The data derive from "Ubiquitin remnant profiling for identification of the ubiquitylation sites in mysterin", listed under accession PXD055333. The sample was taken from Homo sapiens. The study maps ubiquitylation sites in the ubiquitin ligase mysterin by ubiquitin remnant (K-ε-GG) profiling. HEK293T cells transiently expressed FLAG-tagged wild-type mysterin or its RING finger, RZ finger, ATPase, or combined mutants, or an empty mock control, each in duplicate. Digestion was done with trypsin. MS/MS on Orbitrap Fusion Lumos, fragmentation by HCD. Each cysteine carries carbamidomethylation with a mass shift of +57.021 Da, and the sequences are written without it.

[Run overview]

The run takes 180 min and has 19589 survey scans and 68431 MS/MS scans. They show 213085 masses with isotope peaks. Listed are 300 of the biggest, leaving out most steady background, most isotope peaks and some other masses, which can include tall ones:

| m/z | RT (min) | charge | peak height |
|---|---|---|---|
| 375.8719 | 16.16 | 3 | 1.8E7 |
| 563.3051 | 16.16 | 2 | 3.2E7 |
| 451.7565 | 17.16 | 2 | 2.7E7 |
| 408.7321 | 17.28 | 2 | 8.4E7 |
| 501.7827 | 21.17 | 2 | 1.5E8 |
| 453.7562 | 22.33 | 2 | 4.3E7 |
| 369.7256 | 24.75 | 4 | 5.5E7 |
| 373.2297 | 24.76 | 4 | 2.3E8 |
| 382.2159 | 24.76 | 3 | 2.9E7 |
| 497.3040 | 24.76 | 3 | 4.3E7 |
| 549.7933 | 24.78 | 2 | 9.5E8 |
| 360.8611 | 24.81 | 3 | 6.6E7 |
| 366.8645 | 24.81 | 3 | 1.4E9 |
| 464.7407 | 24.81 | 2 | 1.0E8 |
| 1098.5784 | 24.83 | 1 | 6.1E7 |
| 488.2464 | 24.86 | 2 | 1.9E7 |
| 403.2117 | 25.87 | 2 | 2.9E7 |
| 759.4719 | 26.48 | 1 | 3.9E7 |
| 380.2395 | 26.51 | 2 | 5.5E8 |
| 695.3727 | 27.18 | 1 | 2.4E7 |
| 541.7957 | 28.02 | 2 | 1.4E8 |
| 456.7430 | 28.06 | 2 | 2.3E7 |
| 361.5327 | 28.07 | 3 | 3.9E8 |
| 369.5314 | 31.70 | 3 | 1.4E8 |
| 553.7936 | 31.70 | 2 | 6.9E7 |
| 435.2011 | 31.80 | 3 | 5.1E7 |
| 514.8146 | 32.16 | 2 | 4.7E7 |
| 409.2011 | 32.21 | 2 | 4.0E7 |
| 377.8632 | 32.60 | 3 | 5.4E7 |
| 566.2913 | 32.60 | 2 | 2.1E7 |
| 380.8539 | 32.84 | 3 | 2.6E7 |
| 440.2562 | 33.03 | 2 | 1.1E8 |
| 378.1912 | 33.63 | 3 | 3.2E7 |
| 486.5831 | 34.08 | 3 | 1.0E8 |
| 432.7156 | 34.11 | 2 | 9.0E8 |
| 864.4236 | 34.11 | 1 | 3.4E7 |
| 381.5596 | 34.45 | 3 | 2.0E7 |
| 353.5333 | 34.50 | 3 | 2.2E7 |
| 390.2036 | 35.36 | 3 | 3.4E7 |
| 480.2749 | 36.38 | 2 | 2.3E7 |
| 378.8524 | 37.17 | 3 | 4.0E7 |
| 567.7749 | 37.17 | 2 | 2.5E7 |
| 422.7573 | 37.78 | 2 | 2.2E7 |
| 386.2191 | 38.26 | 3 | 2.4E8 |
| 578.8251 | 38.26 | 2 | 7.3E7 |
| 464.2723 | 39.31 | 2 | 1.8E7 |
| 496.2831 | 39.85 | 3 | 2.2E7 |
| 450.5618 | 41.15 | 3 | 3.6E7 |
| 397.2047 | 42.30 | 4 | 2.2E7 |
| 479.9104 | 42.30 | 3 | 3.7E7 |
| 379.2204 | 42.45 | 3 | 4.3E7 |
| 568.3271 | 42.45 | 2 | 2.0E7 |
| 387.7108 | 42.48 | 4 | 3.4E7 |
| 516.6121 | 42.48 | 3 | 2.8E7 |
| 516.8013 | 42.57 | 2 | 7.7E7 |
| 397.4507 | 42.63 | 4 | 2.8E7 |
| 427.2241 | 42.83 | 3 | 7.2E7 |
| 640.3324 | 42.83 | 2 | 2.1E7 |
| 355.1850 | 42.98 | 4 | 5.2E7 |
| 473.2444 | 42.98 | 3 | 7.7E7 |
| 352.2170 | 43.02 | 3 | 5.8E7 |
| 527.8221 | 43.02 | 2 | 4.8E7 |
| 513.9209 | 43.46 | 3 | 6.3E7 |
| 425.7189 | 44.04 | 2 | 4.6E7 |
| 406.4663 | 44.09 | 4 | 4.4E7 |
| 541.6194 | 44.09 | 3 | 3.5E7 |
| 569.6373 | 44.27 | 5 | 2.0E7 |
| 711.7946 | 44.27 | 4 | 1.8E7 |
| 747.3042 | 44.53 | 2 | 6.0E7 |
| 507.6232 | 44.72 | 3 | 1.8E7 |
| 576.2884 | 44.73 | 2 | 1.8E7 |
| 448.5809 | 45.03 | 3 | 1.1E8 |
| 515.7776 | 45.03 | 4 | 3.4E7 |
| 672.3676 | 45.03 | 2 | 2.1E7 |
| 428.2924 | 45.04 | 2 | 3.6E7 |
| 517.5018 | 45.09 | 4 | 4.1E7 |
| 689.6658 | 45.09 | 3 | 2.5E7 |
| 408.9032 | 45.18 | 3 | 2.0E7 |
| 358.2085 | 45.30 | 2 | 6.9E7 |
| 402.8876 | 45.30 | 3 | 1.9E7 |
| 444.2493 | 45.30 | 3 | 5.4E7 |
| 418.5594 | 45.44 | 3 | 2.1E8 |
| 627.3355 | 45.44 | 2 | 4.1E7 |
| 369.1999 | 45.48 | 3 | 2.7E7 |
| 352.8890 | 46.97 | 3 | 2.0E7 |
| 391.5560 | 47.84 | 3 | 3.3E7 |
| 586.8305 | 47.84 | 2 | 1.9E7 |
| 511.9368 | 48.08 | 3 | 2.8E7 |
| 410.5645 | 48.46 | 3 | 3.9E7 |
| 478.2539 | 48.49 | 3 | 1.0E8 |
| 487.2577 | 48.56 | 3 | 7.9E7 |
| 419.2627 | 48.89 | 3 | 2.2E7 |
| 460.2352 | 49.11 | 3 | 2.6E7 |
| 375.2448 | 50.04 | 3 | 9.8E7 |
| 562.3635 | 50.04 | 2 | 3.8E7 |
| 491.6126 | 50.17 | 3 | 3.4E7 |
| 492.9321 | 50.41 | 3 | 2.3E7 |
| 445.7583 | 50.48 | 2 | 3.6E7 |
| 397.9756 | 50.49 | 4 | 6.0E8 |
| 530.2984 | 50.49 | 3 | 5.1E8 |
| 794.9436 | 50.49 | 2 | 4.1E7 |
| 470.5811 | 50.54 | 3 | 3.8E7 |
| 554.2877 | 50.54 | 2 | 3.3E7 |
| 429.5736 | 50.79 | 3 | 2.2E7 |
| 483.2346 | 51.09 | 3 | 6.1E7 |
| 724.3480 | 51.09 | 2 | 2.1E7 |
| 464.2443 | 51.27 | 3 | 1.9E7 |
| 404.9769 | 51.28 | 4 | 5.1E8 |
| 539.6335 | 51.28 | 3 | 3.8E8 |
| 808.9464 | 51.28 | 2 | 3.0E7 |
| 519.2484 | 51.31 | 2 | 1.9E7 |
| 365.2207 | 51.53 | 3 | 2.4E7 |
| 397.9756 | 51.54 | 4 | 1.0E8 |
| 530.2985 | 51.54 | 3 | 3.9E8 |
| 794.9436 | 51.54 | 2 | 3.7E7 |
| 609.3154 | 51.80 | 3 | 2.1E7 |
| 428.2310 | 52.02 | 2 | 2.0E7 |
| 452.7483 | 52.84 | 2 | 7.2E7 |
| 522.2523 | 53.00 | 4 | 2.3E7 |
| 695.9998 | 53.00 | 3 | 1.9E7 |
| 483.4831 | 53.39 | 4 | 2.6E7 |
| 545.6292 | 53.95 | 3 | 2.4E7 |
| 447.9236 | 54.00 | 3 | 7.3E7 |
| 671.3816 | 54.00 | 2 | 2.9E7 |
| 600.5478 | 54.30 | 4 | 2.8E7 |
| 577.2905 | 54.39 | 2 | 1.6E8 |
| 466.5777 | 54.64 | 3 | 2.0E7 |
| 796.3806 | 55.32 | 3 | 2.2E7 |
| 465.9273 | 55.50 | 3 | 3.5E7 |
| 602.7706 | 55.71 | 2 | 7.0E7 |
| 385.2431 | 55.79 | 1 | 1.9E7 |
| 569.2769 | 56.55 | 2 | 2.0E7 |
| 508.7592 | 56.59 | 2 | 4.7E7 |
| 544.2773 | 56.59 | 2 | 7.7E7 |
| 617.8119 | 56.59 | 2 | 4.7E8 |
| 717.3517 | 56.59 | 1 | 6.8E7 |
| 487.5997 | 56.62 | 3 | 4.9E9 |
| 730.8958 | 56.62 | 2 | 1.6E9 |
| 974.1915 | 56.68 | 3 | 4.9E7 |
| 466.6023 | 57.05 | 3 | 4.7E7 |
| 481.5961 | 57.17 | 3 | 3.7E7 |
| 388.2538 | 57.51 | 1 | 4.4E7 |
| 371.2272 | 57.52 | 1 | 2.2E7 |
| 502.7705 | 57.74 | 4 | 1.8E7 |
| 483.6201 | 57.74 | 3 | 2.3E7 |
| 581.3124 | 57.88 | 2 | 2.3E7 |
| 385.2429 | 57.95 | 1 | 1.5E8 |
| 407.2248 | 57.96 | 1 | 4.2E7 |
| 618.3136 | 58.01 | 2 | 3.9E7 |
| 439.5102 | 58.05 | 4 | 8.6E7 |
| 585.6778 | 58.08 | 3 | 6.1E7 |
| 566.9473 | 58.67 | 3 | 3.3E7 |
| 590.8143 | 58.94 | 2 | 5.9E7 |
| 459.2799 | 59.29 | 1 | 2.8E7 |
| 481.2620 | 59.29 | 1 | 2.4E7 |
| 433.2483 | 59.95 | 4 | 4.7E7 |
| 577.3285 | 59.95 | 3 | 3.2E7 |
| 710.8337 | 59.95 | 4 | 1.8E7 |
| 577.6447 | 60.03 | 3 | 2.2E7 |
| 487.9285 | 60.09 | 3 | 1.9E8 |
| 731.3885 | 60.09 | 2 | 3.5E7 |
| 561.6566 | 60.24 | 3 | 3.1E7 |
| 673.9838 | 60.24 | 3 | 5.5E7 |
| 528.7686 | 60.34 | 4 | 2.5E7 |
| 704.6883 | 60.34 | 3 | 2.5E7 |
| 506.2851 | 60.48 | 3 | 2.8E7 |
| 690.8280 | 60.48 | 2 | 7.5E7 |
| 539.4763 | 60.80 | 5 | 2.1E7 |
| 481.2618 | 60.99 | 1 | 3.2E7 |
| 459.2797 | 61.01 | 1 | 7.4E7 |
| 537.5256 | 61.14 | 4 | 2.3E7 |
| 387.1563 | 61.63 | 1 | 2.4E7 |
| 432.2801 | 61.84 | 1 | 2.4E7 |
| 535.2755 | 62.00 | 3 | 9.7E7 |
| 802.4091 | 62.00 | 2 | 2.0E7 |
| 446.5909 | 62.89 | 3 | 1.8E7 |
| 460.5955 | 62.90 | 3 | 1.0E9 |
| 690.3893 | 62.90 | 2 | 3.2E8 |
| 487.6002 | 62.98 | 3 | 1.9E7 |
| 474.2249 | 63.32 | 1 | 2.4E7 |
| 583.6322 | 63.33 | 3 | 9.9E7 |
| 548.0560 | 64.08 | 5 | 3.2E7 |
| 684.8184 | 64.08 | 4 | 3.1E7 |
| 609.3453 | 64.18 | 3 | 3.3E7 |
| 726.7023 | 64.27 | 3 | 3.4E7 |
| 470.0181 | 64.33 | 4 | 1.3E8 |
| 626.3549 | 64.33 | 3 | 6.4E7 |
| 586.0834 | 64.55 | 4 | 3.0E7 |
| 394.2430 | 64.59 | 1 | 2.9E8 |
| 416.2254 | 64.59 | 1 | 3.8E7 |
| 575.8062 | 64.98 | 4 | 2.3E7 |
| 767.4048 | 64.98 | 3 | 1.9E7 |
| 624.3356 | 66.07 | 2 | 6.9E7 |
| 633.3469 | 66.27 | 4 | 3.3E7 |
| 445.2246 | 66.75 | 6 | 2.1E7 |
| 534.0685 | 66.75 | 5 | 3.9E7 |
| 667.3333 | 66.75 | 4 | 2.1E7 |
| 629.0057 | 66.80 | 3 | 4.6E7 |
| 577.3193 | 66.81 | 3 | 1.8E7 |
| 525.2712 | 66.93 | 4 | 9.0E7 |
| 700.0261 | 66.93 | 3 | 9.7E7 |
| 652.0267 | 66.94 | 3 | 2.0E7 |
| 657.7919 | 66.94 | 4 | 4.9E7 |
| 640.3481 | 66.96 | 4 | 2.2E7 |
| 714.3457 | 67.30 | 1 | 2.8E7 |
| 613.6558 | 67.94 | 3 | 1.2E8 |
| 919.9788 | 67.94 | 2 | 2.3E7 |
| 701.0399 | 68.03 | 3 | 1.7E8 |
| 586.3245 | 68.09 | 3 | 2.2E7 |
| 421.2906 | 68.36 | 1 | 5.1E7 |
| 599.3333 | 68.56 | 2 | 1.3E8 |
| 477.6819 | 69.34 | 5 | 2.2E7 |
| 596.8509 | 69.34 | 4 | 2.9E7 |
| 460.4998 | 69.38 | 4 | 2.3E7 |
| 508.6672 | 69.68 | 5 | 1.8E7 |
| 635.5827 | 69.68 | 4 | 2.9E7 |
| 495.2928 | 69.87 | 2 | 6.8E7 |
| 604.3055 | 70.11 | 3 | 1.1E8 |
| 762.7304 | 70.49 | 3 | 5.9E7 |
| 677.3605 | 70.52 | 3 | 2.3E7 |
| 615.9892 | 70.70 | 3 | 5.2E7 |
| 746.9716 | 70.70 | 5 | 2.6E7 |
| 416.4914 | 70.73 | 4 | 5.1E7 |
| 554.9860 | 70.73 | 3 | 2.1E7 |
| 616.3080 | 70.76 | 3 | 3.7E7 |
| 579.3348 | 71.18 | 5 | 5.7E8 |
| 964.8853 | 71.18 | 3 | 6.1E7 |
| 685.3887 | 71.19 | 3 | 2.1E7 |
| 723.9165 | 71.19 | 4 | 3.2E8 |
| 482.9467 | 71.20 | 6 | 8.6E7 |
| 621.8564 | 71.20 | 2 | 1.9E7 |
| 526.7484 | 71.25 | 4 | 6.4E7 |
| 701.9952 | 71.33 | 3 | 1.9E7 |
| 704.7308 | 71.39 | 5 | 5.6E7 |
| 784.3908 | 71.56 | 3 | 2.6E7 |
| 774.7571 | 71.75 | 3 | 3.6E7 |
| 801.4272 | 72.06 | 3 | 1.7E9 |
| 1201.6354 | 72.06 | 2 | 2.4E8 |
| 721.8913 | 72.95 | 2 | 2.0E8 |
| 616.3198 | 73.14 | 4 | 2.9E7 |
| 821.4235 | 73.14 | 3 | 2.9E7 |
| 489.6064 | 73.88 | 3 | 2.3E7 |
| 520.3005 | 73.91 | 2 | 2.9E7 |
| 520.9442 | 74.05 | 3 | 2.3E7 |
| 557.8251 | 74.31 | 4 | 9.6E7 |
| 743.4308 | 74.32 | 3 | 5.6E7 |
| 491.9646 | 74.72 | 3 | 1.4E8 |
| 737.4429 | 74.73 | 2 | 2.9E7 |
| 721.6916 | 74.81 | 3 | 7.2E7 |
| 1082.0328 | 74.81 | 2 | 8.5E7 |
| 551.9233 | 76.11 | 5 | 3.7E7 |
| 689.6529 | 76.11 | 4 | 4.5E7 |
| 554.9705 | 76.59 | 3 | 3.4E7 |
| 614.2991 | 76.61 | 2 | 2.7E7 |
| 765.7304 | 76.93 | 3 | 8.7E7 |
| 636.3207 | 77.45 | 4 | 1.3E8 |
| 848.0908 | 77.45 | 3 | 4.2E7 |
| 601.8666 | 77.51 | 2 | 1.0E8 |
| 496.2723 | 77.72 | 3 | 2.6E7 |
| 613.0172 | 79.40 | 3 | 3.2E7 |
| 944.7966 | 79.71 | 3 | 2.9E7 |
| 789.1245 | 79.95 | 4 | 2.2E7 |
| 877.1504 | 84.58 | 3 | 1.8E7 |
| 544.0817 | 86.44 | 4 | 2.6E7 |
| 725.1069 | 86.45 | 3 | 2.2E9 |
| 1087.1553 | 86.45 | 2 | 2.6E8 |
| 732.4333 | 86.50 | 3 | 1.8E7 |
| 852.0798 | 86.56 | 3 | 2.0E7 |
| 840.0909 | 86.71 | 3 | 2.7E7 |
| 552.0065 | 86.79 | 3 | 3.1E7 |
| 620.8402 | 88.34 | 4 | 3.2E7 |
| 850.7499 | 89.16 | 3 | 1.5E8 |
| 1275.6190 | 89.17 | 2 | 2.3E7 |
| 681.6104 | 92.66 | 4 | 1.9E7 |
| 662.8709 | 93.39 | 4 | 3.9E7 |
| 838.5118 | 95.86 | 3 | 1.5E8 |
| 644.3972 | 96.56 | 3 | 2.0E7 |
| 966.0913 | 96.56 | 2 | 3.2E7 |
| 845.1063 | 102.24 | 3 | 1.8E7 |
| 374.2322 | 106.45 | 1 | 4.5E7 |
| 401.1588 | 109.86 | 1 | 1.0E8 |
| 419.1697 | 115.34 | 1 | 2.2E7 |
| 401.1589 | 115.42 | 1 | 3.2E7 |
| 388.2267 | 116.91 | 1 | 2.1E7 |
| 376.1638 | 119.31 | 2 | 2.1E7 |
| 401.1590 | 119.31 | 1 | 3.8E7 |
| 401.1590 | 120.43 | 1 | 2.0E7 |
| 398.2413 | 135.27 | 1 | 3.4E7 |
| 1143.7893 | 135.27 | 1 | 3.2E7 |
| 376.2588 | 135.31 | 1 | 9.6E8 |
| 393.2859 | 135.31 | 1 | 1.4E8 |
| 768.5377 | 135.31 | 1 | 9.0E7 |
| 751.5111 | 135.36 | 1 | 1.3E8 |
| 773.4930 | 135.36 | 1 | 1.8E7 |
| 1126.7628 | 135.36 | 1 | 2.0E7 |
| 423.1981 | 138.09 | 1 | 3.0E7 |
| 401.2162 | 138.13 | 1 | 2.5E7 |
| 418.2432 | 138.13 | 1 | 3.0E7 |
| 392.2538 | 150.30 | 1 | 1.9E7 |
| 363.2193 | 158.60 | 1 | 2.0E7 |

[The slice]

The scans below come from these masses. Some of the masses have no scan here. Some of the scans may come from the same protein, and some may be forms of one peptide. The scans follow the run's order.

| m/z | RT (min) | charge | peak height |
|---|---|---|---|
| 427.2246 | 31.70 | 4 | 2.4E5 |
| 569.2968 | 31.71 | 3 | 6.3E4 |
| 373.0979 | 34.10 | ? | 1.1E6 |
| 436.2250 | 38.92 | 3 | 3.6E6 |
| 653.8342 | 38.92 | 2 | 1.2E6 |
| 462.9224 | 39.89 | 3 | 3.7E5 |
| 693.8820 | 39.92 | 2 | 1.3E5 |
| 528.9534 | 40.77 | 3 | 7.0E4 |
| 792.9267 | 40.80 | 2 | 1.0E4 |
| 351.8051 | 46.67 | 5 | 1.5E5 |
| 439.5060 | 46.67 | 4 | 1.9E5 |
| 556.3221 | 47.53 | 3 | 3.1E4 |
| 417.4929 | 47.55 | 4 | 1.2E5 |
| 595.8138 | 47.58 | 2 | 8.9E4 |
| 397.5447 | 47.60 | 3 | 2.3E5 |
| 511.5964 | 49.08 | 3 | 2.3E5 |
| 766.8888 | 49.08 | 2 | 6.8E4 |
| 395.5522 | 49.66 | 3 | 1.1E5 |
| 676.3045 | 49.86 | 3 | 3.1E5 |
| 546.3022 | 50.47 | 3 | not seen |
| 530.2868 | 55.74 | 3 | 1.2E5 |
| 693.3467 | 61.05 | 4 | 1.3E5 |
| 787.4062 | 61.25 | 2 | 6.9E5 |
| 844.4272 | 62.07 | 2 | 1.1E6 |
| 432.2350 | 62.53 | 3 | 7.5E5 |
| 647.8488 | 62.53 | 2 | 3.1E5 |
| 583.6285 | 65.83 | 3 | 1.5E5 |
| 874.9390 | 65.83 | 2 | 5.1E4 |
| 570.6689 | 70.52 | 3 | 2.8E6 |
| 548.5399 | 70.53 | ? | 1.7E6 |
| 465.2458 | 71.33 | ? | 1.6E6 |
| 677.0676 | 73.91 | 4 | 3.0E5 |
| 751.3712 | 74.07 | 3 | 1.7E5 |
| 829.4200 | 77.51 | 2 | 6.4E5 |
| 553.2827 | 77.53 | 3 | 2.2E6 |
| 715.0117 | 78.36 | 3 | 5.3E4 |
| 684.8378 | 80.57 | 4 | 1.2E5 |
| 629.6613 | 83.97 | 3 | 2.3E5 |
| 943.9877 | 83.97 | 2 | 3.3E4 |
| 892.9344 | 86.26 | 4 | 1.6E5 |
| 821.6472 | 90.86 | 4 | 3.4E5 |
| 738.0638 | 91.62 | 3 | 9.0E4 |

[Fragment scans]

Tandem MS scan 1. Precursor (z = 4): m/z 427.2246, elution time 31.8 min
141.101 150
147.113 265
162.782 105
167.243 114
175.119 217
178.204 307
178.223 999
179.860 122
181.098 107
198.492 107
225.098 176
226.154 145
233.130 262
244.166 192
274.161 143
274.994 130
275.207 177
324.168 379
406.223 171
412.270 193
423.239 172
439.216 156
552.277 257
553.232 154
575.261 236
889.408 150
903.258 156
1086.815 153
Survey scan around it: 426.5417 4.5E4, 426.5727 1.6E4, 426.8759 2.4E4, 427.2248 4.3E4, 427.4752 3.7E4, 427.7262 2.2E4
Peptide candidates:
- HSVVEK(gg)QGEWHKK - 98%
From: HAUS augmin-like complex subunit 6 (HAUS6, Q7Z4H7)
Fragment assignments: 147.11 -> y1; 275.21 -> y2; 412.27 -> y3; 225.10 -> b2; 324.17 -> b3; 423.24 -> b4; 552.28 -> b5

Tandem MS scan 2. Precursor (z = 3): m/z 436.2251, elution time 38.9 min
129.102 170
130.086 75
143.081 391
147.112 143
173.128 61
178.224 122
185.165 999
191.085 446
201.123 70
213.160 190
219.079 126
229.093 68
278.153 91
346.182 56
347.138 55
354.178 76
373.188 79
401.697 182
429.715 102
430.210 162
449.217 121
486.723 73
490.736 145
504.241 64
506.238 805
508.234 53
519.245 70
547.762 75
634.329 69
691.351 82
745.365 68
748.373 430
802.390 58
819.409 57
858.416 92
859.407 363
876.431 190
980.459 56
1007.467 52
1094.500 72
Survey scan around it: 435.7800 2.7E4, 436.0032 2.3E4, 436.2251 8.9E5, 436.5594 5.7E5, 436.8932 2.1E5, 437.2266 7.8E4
Peptide candidates:
- VISMQK(gg)GGNMK - 99%
From: Creatine kinase B-type (CKB, P12277)
Fragment assignments: 147.11 -> y1; 278.15 -> y2; 449.22 -> y4; 506.24 -> y5; 748.37 -> y6; 876.43 -> y7; 1007.47 -> y8; 504.24 -> y8++; 1094.50 -> y9; 547.76 -> y9++; 213.16 -> b2; 129.10 -> y1-H2O; 130.09 -> y1-NH3; 859.41 -> y7-NH3; 430.21 -> y7-NH3++; 185.17 -> a2; 173.13 -> int IS-CO; 191.09 -> int SM-CO; 201.12 -> int IS; 219.08 -> int SM; 229.09 -> int GGN; 347.14 -> int SMQ

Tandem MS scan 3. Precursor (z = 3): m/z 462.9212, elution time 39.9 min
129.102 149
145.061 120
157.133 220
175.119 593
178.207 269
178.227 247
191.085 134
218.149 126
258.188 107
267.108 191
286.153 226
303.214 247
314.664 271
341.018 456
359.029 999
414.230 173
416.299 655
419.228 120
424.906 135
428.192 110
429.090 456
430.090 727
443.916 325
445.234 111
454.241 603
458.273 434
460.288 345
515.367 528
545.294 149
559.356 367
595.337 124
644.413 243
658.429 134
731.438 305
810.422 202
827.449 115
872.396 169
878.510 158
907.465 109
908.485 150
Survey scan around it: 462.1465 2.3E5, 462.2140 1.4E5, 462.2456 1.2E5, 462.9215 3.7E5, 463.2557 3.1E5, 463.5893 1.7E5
Peptide candidates:
- HEK(gg)FSEVLKR - 99%
From: Creatine kinase B-type (CKB, P12277)
Fragment assignments: 175.12 -> y1; 303.21 -> y2; 416.30 -> y3; 515.37 -> y4; 258.19 -> y4++; 644.41 -> y5; 731.44 -> y6; 878.51 -> y7; 267.11 -> b2; 872.40 -> b6; 428.19 -> b6-NH3++

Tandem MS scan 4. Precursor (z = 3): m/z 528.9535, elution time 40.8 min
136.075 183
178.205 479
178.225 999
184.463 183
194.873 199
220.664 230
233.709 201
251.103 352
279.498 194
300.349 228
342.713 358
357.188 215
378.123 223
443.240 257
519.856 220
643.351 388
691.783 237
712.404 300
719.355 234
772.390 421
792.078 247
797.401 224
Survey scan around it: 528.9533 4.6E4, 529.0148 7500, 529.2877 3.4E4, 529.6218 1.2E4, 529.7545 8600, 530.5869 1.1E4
Peptide candidates:
- RAEK(gg)LTELSGNPR - 90%
From: General transcription factor IIH subunit 2-like protein (GTF2H2C, Q6P1K8) (or a close relative)
Fragment assignments: 443.24 -> y4; 643.35 -> y6; 772.39 -> y7; 357.19 -> b3; 712.40 -> b5

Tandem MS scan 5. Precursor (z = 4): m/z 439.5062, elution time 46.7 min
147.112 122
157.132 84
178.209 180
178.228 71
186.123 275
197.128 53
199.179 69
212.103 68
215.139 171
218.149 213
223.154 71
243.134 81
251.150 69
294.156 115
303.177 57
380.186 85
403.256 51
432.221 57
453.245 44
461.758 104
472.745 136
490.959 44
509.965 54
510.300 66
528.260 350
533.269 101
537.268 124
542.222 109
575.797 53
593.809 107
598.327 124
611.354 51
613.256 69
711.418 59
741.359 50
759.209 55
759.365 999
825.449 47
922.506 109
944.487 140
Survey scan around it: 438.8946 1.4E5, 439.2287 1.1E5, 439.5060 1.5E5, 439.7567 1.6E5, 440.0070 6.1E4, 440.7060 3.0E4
Peptide candidates:
- AGVHIK(gg)LPNLGKHEK - 90%
From: Creatine kinase B-type (CKB, P12277)
Fragment assignments: 147.11 -> y1; 598.33 -> y5; 711.42 -> y6; 825.45 -> y7; 922.51 -> y8; 461.76 -> y8++; 509.97 -> y12+++; 453.25 -> y8-NH3++; 510.30 -> y12+++ isotope

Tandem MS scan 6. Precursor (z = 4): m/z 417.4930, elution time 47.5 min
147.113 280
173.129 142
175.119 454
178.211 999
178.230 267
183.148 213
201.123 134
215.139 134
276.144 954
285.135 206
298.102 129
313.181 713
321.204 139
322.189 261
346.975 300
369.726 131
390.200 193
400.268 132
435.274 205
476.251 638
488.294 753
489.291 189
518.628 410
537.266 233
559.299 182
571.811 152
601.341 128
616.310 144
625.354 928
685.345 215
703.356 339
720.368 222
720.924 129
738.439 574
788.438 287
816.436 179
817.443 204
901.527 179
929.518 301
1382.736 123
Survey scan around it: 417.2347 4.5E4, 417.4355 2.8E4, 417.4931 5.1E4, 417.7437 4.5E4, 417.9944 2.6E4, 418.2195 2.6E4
Peptide candidates:
- LSRPFQSIIHAK(gg)R - 99%
From: Mitogen-activated protein kinase 14 (MAPK14, Q16539)
Fragment assignments: 175.12 -> y1; 488.29 -> y3; 625.35 -> y4; 313.18 -> y4++; 738.44 -> y5; 369.73 -> y5++; 518.63 -> y12+++; 201.12 -> b2; 601.34 -> b5; 816.44 -> b7; 929.52 -> b8; 173.13 -> a2; 788.44 -> a7; 901.53 -> a8; 322.19 -> int IHA; 435.27 -> int IIHA; 476.25 -> int FQSI

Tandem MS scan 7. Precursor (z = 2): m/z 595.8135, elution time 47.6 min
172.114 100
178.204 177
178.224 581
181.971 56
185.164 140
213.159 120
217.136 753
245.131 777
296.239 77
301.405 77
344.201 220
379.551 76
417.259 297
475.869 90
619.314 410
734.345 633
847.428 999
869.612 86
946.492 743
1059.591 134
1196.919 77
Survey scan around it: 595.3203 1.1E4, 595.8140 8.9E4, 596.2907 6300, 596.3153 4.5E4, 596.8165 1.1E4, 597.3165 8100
Peptide candidates:
- MLVLDSDK(gg)R - 99%
From: Mitogen-activated protein kinase 14 (MAPK14, Q16539)
Fragment assignments: 417.26 -> y2; 619.31 -> y4; 734.35 -> y5; 847.43 -> y6; 946.49 -> y7; 1059.59 -> y8; 245.13 -> b2; 344.20 -> b3; 217.14 -> a2; 185.16 -> int LV-CO; 213.16 -> int LV

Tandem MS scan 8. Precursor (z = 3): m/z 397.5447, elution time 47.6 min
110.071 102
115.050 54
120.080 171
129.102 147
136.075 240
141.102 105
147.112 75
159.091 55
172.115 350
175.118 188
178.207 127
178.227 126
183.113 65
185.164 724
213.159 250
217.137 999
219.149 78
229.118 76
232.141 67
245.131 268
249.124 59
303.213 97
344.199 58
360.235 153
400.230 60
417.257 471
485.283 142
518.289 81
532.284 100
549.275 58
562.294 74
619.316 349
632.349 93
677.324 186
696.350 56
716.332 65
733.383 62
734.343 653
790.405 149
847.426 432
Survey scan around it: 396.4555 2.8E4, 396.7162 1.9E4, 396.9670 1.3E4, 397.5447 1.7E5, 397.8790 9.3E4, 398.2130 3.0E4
Same neutral mass as scan 7, in a different charge state and at about the same time. Recurring here: that scan's b2, b3, y2, y4, y5 and y6.
Peptide candidates:
- MLVLDSDK(gg)R - 99%
From: Mitogen-activated protein kinase 14 (MAPK14, Q16539)
Fragment assignments: 175.12 -> y1; 417.26 -> y2; 532.28 -> y3; 619.32 -> y4; 734.34 -> y5; 847.43 -> y6; 245.13 -> b2; 344.20 -> b3; 400.23 -> y2-NH3; 716.33 -> y5-H2O; 217.14 -> a2; 185.16 -> int LV-CO; 213.16 -> int LV; 229.12 -> int LD

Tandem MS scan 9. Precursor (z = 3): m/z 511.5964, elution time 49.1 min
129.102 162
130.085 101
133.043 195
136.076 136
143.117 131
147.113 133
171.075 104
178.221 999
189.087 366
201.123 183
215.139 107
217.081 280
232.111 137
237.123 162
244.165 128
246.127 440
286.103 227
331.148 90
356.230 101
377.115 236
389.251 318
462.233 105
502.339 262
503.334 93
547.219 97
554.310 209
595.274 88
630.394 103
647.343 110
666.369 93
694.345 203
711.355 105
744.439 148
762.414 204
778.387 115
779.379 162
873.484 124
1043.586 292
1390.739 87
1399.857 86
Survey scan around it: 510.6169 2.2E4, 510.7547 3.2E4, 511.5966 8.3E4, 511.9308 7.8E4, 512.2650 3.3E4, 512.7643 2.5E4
Peptide candidates:
- SECIGLENQIK(gg)K - 99%
From: HAUS augmin-like complex subunit 6 (HAUS6, Q7Z4H7)
Fragment assignments: 147.11 -> y1; 389.25 -> y2; 502.34 -> y3; 630.39 -> y4; 744.44 -> y5; 873.48 -> y6; 1043.59 -> y8; 217.08 -> b2; 377.12 -> b3; 547.22 -> b5; 129.10 -> y1-H2O; 130.09 -> y1-NH3; 189.09 -> a2; 133.04 -> C(cam) immonium

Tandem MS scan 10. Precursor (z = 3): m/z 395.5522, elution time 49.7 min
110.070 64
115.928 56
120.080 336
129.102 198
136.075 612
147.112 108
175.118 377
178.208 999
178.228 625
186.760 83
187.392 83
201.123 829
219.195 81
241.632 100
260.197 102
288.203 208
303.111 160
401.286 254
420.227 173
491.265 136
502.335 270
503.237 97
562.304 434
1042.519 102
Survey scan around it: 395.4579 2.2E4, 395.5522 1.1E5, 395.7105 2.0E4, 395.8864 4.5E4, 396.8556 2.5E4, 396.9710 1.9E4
Peptide candidates: unidentified

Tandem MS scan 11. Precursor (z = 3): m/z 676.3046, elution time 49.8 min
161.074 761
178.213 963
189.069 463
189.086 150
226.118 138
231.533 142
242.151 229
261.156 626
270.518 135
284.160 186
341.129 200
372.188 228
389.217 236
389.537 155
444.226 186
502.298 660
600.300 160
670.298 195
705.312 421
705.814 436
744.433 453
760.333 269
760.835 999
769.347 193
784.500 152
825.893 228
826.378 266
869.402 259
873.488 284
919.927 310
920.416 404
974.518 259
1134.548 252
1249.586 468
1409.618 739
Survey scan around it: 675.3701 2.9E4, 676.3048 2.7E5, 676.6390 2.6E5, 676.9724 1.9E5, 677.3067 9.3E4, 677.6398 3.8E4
Peptide candidates:
- GMTSLQCDCTEK(gg)LQNK - 99%
From: DCN1-like protein 5 (DCUN1D5, Q9BTE7)
Fragment assignments: 261.16 -> y2; 389.22 -> y3; 502.30 -> y4; 744.43 -> y5; 873.49 -> y6; 974.52 -> y7; 1134.55 -> y8; 1249.59 -> y9; 1409.62 -> y10; 705.31 -> y10++; 769.35 -> y11++; 825.89 -> y12++; 869.40 -> y13++; 919.93 -> y14++; 189.07 -> b2; 372.19 -> y3-NH3; 760.33 -> y11-H2O++; 760.84 -> y11-NH3++; 161.07 -> a2; 670.30 -> p-H2O+++; 189.09 -> int TS; 242.15 -> int LQ; 705.81 -> y10++ isotope

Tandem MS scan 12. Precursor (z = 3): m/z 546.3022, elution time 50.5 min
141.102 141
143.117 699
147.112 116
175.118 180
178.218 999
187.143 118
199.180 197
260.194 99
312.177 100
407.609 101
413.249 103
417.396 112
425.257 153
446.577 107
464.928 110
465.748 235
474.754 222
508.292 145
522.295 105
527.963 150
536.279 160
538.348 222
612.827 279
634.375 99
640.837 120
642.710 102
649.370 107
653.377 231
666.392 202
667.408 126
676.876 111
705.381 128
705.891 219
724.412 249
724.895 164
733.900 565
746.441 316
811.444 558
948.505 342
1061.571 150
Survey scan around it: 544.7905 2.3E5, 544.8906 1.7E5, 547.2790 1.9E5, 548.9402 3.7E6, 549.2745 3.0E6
Peptide candidates:
- GLK(gg)YIHSADIIHR - 99%
From: Mitogen-activated protein kinase 14 (MAPK14, Q16539)
Fragment assignments: 175.12 -> y1; 312.18 -> y2; 425.26 -> y3; 538.35 -> y4; 653.38 -> y5; 724.41 -> y6; 811.44 -> y7; 948.51 -> y8; 474.75 -> y8++; 1061.57 -> y9; 612.83 -> y10++; 733.90 -> y11++; 413.25 -> b3; 465.75 -> y8-H2O++; 522.30 -> y9-H2O++; 724.90 -> y11-H2O++; 143.12 -> a2

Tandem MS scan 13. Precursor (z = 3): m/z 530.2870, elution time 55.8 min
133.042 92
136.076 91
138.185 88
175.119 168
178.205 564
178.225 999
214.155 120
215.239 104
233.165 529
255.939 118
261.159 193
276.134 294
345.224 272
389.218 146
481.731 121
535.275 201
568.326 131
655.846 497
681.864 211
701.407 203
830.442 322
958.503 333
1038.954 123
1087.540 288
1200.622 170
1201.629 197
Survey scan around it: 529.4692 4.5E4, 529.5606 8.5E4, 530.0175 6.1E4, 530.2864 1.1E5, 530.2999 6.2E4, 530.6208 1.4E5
Peptide candidates:
- IFQLEQENK(gg)GLR - 99%
From: FGFR1 oncogene partner 2 (FGFR1OP2, Q9NVK5)
Fragment assignments: 175.12 -> y1; 345.22 -> y3; 701.41 -> y5; 830.44 -> y6; 958.50 -> y7; 1087.54 -> y8; 1200.62 -> y9; 261.16 -> b2; 389.22 -> b3; 535.28 -> y8-H2O++; 655.85 -> y10-H2O++; 233.17 -> a2; 276.13 -> int FQ; 1201.63 -> y9 isotope

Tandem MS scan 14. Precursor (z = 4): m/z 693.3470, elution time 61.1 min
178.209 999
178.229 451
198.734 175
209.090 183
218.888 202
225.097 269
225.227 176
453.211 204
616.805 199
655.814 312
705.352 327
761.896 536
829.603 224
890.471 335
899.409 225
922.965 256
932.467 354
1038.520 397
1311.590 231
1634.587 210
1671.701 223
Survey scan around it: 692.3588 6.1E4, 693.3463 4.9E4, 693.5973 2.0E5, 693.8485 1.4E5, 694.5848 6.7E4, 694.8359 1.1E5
Peptide candidates:
- SHDLK(gg)PN(deam)GGNILVTEENKEEYIR - 85%
From: E3 ubiquitin-protein ligase Itchy homolog (ITCH, Q96J02)
Fragment assignments: 655.81 -> y10++; 705.35 -> y11++; 761.90 -> y12++; 932.47 -> y16++; 1038.52 -> y18++; 225.10 -> b2; 453.21 -> b4

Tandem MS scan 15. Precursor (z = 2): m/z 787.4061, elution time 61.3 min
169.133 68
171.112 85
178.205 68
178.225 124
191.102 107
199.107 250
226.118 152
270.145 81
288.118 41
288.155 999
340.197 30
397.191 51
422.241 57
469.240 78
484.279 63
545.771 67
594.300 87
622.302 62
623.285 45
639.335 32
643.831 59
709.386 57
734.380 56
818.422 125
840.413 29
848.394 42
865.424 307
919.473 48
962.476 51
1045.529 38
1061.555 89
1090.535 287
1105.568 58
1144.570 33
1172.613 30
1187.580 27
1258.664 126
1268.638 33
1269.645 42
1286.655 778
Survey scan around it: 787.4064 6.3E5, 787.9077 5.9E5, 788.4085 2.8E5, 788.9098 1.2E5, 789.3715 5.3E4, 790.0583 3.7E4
Peptide candidates:
- GGKPEPPAMPQPVPTA - 99%
From: Small ribosomal subunit protein uS3 (RPS3, P23396)
Fragment assignments: 191.10 -> y2; 288.16 -> y3; 484.28 -> y5; 709.39 -> y7; 1105.57 -> y11; 340.20 -> b4; 469.24 -> b5; 734.38 -> b8; 865.42 -> b9; 962.48 -> b10; 1090.54 -> b11; 545.77 -> b11++; 1187.58 -> b12; 594.30 -> b12++; 1286.66 -> b13; 643.83 -> b13++; 270.15 -> y3-H2O; 226.12 -> b3-NH3; 848.39 -> b9-NH3; 1268.64 -> b13-H2O; 1258.66 -> a13; 171.11 -> int PT-CO; 199.11 -> int PT; 397.19 -> int PPAM; 422.24 -> int PQPV; 622.30 -> int PPAMPQ; 623.29 -> int PEPPAM; 1269.65 -> b13-H2O isotope

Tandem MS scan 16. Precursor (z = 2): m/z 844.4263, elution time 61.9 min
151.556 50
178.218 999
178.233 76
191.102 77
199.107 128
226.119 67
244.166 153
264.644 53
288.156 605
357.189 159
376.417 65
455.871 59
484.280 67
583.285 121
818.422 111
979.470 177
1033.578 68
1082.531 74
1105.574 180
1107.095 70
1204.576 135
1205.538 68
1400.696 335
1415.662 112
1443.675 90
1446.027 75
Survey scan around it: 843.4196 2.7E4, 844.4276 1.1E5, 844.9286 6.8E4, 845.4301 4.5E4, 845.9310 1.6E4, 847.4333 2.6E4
Relative to scan 15, the neutral mass is about 114.04 Da heavier. The peaks in common include that scan's y2, y3, y5 and y11. Moved by the same mass: scan 15's b5 to 583.29, b9 to 979.47, b11 to 1204.58, b13 to 1400.70.
Peptide candidates:
- GGK(gg)PEPPAMPQPVPTA - 90%
From: Small ribosomal subunit protein uS3 (RPS3, P23396)
Fragment assignments: 191.10 -> y2; 288.16 -> y3; 484.28 -> y5; 1105.57 -> y11; 357.19 -> b3; 583.29 -> b5; 979.47 -> b9; 1204.58 -> b11; 1400.70 -> b13; 199.11 -> int PT; 226.12 -> int PQ

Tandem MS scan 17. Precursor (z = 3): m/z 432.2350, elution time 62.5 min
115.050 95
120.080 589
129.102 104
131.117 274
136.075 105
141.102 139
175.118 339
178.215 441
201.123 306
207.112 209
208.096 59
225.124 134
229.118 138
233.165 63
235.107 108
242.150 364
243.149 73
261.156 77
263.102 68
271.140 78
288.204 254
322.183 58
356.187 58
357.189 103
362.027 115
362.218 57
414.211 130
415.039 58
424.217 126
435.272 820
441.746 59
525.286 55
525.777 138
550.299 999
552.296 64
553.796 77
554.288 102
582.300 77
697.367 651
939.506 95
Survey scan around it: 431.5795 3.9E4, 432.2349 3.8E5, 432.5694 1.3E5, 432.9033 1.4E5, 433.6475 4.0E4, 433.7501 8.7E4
Peptide candidates:
- LQNK(gg)FDFLR - 99%
From: DCN1-like protein 5 (DCUN1D5, Q9BTE7)
Fragment assignments: 175.12 -> y1; 288.20 -> y2; 435.27 -> y3; 550.30 -> y4; 697.37 -> y5; 939.51 -> y6; 242.15 -> b2; 582.30 -> y8-H2O++; 225.12 -> b2-NH3; 235.11 -> int FD-CO; 263.10 -> int FD; 357.19 -> int NK(gg); 120.08 -> F immonium

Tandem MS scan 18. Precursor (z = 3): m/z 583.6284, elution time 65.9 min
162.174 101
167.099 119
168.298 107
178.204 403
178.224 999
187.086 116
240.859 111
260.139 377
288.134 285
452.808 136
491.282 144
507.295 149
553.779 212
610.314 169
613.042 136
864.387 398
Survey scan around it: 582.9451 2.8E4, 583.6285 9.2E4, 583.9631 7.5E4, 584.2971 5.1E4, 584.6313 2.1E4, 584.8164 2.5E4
Peptide candidates:
- TWEILK(gg)EDESGSLK - 90%
From: General transcription factor IIH subunit 2-like protein (GTF2H2C, Q6P1K8) (or a close relative)
Fragment assignments: 491.28 -> y5; 864.39 -> y8; 553.78 -> y9++; 610.31 -> y10++; 288.13 -> b2; 260.14 -> a2

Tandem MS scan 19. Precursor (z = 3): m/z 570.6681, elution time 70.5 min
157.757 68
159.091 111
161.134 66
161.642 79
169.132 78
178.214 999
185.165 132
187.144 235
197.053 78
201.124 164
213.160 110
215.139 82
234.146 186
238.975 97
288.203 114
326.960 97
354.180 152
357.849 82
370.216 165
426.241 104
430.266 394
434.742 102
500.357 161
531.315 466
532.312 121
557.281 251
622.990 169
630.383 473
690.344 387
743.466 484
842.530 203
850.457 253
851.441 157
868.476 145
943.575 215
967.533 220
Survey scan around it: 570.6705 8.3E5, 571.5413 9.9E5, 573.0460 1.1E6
Peptide candidates:
- WK(gg)QPLTVIVTPVSK - 99%
From: E3 ubiquitin-protein ligase Itchy homolog (ITCH, Q96J02)
Fragment assignments: 234.15 -> y2; 430.27 -> y4; 531.32 -> y5; 630.38 -> y6; 743.47 -> y7; 842.53 -> y8; 943.58 -> y9; 557.28 -> b3; 868.48 -> b6; 434.74 -> b6++; 967.53 -> b7; 850.46 -> b6-H2O; 851.44 -> b6-NH3; 185.17 -> int VI-CO; 187.14 -> int LT-CO; 201.12 -> int TV; 213.16 -> int VI; 215.14 -> int LT; 159.09 -> W immonium

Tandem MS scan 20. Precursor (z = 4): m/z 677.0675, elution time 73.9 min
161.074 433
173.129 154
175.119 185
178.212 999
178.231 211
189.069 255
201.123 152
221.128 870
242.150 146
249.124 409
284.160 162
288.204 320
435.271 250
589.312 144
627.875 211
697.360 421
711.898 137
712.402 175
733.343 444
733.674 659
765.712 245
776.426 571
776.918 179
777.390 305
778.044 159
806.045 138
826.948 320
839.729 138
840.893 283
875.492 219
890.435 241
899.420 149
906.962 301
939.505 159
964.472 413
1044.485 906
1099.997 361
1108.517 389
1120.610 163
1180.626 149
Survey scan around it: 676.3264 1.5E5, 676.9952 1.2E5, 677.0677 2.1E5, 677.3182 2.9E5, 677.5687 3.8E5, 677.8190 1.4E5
Against scan 11, the neutral mass is about 678.35 Da heavier. Recurring here: that scan's b2. Shifted by that mass, divided by the ion's charge: scan 11's y2 to 939.51 (y7 here), y10++ to 1044.49 (y15++ here), y11++ to 1108.52 (y16++ here).
Peptide candidates:
- GMTSLQCDCTEK(gg)LQNKFDFLR - 65%
- GMTSLQCDCTEKLQNK(gg)FDFLR - 35%
From: DCN1-like protein 5 (DCUN1D5, Q9BTE7)
Fragment assignments (best match): 175.12 -> y1; 288.20 -> y2; 435.27 -> y3; 697.36 -> y5; 939.51 -> y7; 711.90 -> y10++; 776.43 -> y11++; 826.95 -> y12++; 906.96 -> y13++; 964.47 -> y14++; 1044.49 -> y15++; 1108.52 -> y16++; 806.05 -> y18+++; 839.73 -> y19+++; 189.07 -> b2; 1100.00 -> y16-NH3++; 161.07 -> a2; 173.13 -> int SL-CO; 201.12 -> int SL; 242.15 -> int LQ; 712.40 -> y10++ isotope

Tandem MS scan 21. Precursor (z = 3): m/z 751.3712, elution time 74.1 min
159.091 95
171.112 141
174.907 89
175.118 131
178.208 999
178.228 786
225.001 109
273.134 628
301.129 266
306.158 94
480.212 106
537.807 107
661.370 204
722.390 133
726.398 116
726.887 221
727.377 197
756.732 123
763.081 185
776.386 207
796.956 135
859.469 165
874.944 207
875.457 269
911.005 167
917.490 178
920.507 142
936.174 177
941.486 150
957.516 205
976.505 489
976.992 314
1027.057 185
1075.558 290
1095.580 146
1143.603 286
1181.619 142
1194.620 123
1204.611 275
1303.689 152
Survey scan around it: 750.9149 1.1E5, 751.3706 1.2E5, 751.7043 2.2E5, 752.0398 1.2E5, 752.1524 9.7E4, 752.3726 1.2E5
Peptide candidates:
- NWFGPSPYVEVTVDGQSK(gg)K - 70%
- NWFGPSPYVEVTVDGQSKK(gg) - 15%
From: E3 ubiquitin-protein ligase Itchy homolog (ITCH, Q96J02)
Fragment assignments (best match): 661.37 -> y5; 776.39 -> y6; 875.46 -> y7; 976.51 -> y8; 1075.56 -> y9; 1204.61 -> y10; 1303.69 -> y11; 301.13 -> b2; 273.13 -> a2; 159.09 -> W immonium

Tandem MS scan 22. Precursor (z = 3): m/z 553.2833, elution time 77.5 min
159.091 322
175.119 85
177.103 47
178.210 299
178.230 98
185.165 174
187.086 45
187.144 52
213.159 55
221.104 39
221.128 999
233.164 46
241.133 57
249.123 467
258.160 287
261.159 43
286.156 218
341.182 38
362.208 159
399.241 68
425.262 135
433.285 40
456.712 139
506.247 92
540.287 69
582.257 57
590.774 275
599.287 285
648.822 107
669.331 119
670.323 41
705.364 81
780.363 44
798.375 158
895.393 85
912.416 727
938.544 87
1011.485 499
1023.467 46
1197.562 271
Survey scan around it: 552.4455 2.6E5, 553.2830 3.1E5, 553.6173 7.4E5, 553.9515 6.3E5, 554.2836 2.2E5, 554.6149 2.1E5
Peptide candidates:
- TFLVWVNEEDHLR - 99%
From: Creatine kinase B-type (CKB, P12277)
Fragment assignments: 175.12 -> y1; 425.26 -> y3; 540.29 -> y4; 669.33 -> y5; 798.38 -> y6; 912.42 -> y7; 456.71 -> y7++; 1011.49 -> y8; 506.25 -> y8++; 1197.56 -> y9; 599.29 -> y9++; 648.82 -> y10++; 705.36 -> y11++; 249.12 -> b2; 362.21 -> b3; 780.36 -> y6-H2O; 895.39 -> y7-NH3; 590.77 -> y9-NH3++; 221.13 -> a2; 185.17 -> int LV-CO; 213.16 -> int LV; 233.16 -> int FL-CO; 258.16 -> int VW-CO; 261.16 -> int FL; 286.16 -> int VW; 399.24 -> int LVW; 159.09 -> W immonium

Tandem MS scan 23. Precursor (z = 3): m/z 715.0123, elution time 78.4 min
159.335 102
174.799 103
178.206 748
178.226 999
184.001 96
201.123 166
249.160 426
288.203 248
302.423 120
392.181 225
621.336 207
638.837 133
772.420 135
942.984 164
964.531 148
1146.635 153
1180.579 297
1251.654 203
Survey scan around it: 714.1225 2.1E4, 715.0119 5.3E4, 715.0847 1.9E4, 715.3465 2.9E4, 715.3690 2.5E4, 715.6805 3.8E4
Peptide candidates:
- YLDLEEEADTTK(gg)AFDLR - 90%
From: BAG family molecular chaperone regulator 5 (BAG5, Q9UL15)
Fragment assignments: 288.20 -> y2; 621.34 -> y5; 964.53 -> y7; 1180.58 -> y9; 1251.65 -> y10; 392.18 -> b3; 249.16 -> a2

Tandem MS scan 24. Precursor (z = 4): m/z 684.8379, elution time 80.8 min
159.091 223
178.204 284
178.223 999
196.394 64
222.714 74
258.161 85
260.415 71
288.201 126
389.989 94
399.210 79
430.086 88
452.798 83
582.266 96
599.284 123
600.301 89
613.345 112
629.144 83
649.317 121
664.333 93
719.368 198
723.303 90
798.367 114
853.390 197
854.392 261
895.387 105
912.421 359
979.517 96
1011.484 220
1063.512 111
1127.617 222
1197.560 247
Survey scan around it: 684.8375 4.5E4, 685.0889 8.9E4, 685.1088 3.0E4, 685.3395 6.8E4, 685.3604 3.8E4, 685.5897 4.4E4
Compared with scan 22, this peptide measures about 1078.49 Da heavier. The peaks in common include scan 22's y6, y7, y8, y9 and y9++.
Peptide candidates:
- GIWHNDNK(gg)TFLVWVNEEDHLR - 90%
From: Creatine kinase B-type (CKB, P12277)
Fragment assignments: 288.20 -> y2; 798.37 -> y6; 912.42 -> y7; 1011.48 -> y8; 1197.56 -> y9; 599.28 -> y9++; 895.39 -> y7-NH3; 582.27 -> b9-NH3++; 159.09 -> W immonium

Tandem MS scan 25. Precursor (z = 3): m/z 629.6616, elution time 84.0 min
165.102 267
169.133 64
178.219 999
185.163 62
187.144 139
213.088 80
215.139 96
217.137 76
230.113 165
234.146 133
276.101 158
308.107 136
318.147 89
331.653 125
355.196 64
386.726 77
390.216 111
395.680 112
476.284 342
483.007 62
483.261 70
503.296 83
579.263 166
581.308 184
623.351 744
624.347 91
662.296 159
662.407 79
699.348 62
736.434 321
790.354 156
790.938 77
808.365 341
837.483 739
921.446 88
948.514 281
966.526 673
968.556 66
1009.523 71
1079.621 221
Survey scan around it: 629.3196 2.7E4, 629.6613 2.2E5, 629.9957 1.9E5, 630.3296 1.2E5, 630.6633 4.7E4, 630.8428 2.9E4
Peptide candidates:
- FCTGLTQIETLFK(gg)SK - 99%
From: Creatine kinase B-type (CKB, P12277)
Fragment assignments: 234.15 -> y2; 476.28 -> y3; 623.35 -> y4; 736.43 -> y5; 837.48 -> y6; 966.53 -> y7; 1079.62 -> y8; 308.11 -> b2; 579.26 -> b5; 808.37 -> b7; 921.45 -> b8; 948.51 -> y7-H2O; 662.30 -> b6-H2O; 790.35 -> b7-H2O; 187.14 -> int LT-CO; 215.14 -> int LT; 230.11 -> int TQ; 390.22 -> int FK(gg); 503.30 -> int LFK(gg)

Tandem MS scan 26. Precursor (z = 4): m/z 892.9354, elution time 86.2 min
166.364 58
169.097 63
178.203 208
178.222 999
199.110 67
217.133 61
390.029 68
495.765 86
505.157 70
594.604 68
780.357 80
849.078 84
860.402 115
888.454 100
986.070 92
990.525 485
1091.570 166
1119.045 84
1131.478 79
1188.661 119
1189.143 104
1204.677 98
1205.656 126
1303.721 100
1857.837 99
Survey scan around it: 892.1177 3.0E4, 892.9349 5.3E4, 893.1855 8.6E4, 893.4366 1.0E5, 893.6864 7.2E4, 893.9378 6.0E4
Peptide candidates:
- FPAEDEFPDLSAHNNHMAK(gg)VLTPELYAELR - 60%
From: Creatine kinase B-type (CKB, P12277), if the peptide is right
Fragment assignments: 990.53 -> y8; 495.77 -> y8++; 1091.57 -> y9; 1303.72 -> y11; 860.40 -> b22+++; 217.13 -> a2

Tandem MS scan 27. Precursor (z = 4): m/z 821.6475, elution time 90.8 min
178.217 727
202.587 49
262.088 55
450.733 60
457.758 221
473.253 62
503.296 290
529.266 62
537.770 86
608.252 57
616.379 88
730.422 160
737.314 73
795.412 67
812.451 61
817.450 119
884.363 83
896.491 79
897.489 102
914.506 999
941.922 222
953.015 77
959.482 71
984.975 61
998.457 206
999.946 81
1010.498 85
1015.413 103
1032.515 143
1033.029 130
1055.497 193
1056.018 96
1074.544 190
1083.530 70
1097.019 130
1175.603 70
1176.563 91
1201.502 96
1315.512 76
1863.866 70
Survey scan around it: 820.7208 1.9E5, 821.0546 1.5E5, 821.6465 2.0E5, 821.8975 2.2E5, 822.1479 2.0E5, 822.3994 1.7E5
Peptide candidates:
- SK(gg)DYEFMWNPHLGYILTCPSNLGTGLR - 99%
From: Creatine kinase B-type (CKB, P12277)
Fragment assignments: 503.30 -> y5; 616.38 -> y6; 730.42 -> y7; 817.45 -> y8; 914.51 -> y9; 457.76 -> y9++; 1074.54 -> y10; 537.77 -> y10++; 1175.60 -> y11; 737.31 -> b5; 884.36 -> b6; 1015.41 -> b7; 1201.50 -> b8; 941.92 -> b14++; 998.46 -> b15++; 896.49 -> y9-H2O; 897.49 -> y9-NH3; 529.27 -> y10-NH3++; 1033.03 -> y19-H2O++; 1097.02 -> b17-NH3++; 262.09 -> int TC

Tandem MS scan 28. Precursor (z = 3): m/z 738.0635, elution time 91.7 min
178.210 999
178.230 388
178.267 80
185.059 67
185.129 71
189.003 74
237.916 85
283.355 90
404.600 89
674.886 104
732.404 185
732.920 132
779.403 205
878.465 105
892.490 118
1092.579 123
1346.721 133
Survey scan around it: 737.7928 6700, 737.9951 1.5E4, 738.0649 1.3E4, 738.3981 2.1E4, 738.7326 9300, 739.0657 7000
Peptide candidates:
- KFVADGIFK(gg)AELNEFLTR - 45%
- K(gg)FVADGIFKAELNEFLTR - 15%
From: Small ribosomal subunit protein uS3 (RPS3, P23396), if the peptide is right
Fragment assignments (best match): 779.40 -> y6; 892.49 -> y7; 1092.58 -> y9; 878.47 -> b8

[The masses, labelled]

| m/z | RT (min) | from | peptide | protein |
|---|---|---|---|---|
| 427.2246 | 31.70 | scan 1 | HSVVEK(gg)QGEWHKK | HAUS6 |
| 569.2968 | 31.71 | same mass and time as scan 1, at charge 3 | HSVVEK(gg)QGEWHKK | HAUS6 |
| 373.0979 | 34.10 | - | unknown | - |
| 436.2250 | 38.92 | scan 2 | VISMQK(gg)GGNMK | CKB |
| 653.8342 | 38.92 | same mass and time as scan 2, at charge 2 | VISMQK(gg)GGNMK | CKB |
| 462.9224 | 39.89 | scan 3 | HEK(gg)FSEVLKR | CKB |
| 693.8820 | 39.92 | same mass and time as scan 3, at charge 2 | HEK(gg)FSEVLKR | CKB |
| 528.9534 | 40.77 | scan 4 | RAEK(gg)LTELSGNPR | GTF2H2C (or a close relative) |
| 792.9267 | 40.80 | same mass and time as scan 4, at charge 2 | RAEK(gg)LTELSGNPR | GTF2H2C (or a close relative) |
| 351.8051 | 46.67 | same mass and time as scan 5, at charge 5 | AGVHIK(gg)LPNLGKHEK | CKB |
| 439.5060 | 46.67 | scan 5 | AGVHIK(gg)LPNLGKHEK | CKB |
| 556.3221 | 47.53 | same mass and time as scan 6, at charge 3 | LSRPFQSIIHAK(gg)R | MAPK14 |
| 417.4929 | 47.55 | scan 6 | LSRPFQSIIHAK(gg)R | MAPK14 |
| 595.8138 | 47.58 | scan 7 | MLVLDSDK(gg)R | MAPK14 |
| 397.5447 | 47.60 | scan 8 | MLVLDSDK(gg)R | MAPK14 |
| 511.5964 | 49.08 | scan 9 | SECIGLENQIK(gg)K | HAUS6 |
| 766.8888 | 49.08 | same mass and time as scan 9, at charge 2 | SECIGLENQIK(gg)K | HAUS6 |
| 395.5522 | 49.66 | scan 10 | unknown | - |
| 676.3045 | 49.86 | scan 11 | GMTSLQCDCTEK(gg)LQNK | DCUN1D5 |
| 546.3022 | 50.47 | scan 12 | GLK(gg)YIHSADIIHR | MAPK14 |
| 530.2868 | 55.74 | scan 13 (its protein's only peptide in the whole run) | IFQLEQENK(gg)GLR | FGFR1OP2 (rests on one peptide) |
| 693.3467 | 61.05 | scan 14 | SHDLK(gg)PN(deam)GGNILVTEENKEEYIR | ITCH |
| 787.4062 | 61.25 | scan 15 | GGKPEPPAMPQPVPTA | RPS3 |
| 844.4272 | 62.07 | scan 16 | GGK(gg)PEPPAMPQPVPTA | RPS3 |
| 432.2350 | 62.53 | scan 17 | LQNK(gg)FDFLR | DCUN1D5 |
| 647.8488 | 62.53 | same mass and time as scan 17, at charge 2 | LQNK(gg)FDFLR | DCUN1D5 |
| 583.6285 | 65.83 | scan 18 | TWEILK(gg)EDESGSLK | GTF2H2C (or a close relative) |
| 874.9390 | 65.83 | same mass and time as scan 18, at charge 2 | TWEILK(gg)EDESGSLK | GTF2H2C (or a close relative) |
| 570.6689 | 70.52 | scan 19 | WK(gg)QPLTVIVTPVSK | ITCH |
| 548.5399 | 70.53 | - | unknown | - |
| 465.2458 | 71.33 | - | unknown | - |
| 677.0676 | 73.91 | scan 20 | GMTSLQCDCTEK(gg)LQNKFDFLR (site uncertain) | DCUN1D5 |
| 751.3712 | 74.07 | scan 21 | NWFGPSPYVEVTVDGQSK(gg)K (site uncertain) | ITCH |
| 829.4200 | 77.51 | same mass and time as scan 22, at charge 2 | TFLVWVNEEDHLR | CKB |
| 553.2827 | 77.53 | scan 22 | TFLVWVNEEDHLR | CKB |
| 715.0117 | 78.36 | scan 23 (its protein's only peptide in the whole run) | YLDLEEEADTTK(gg)AFDLR | BAG5 (rests on one peptide) |
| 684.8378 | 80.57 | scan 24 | GIWHNDNK(gg)TFLVWVNEEDHLR | CKB |
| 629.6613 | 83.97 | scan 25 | FCTGLTQIETLFK(gg)SK | CKB |
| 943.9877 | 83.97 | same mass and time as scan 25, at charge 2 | FCTGLTQIETLFK(gg)SK | CKB |
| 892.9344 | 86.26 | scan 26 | FPAEDEFPDLSAHNNHMAK(gg)VLTPELYAELR (uncertain) | CKB, if the peptide is right |
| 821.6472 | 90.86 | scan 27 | SK(gg)DYEFMWNPHLGYILTCPSNLGTGLR | CKB |
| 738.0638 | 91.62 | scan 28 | KFVADGIFK(gg)AELNEFLTR (only a guess) | RPS3, if the peptide is right |

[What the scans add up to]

- Scans 1 and 9: 2 peptides of HAUS augmin-like complex subunit 6 (HAUS6, Q7Z4H7). These scans cover residues 206-217 and 367-379 of its 955 residues.
- Scans 2, 3, 5, 22, 24, 25 and 27: 7 peptides of Creatine kinase B-type (CKB, P12277). These scans cover residues 216-247 and 253-314 of its 381 residues. Scan 26 may belong here too.
- Scans 4 and 18: 2 peptides of General transcription factor IIH subunit 2-like protein (GTF2H2C, Q6P1K8). These scans cover residues 18-31 and 113-125 of its 395 residues. Each could also come from a close relative.
- Scans 6, 7, 8 and 12: 3 peptides of Mitogen-activated protein kinase 14 (MAPK14, Q16539). These scans cover residues 55-67, 137-149 and 288-296 of its 360 residues.
- Scans 11, 17 and 20: 3 peptides of DCN1-like protein 5 (DCUN1D5, Q9BTE7). These scans cover residues 109-129 of its 237 residues.
- Scans 14, 19 and 21: 3 peptides of E3 ubiquitin-protein ligase Itchy homolog (ITCH, Q96J02). These scans cover residues 35-53, 65-78 and 717-739 of its 903 residues.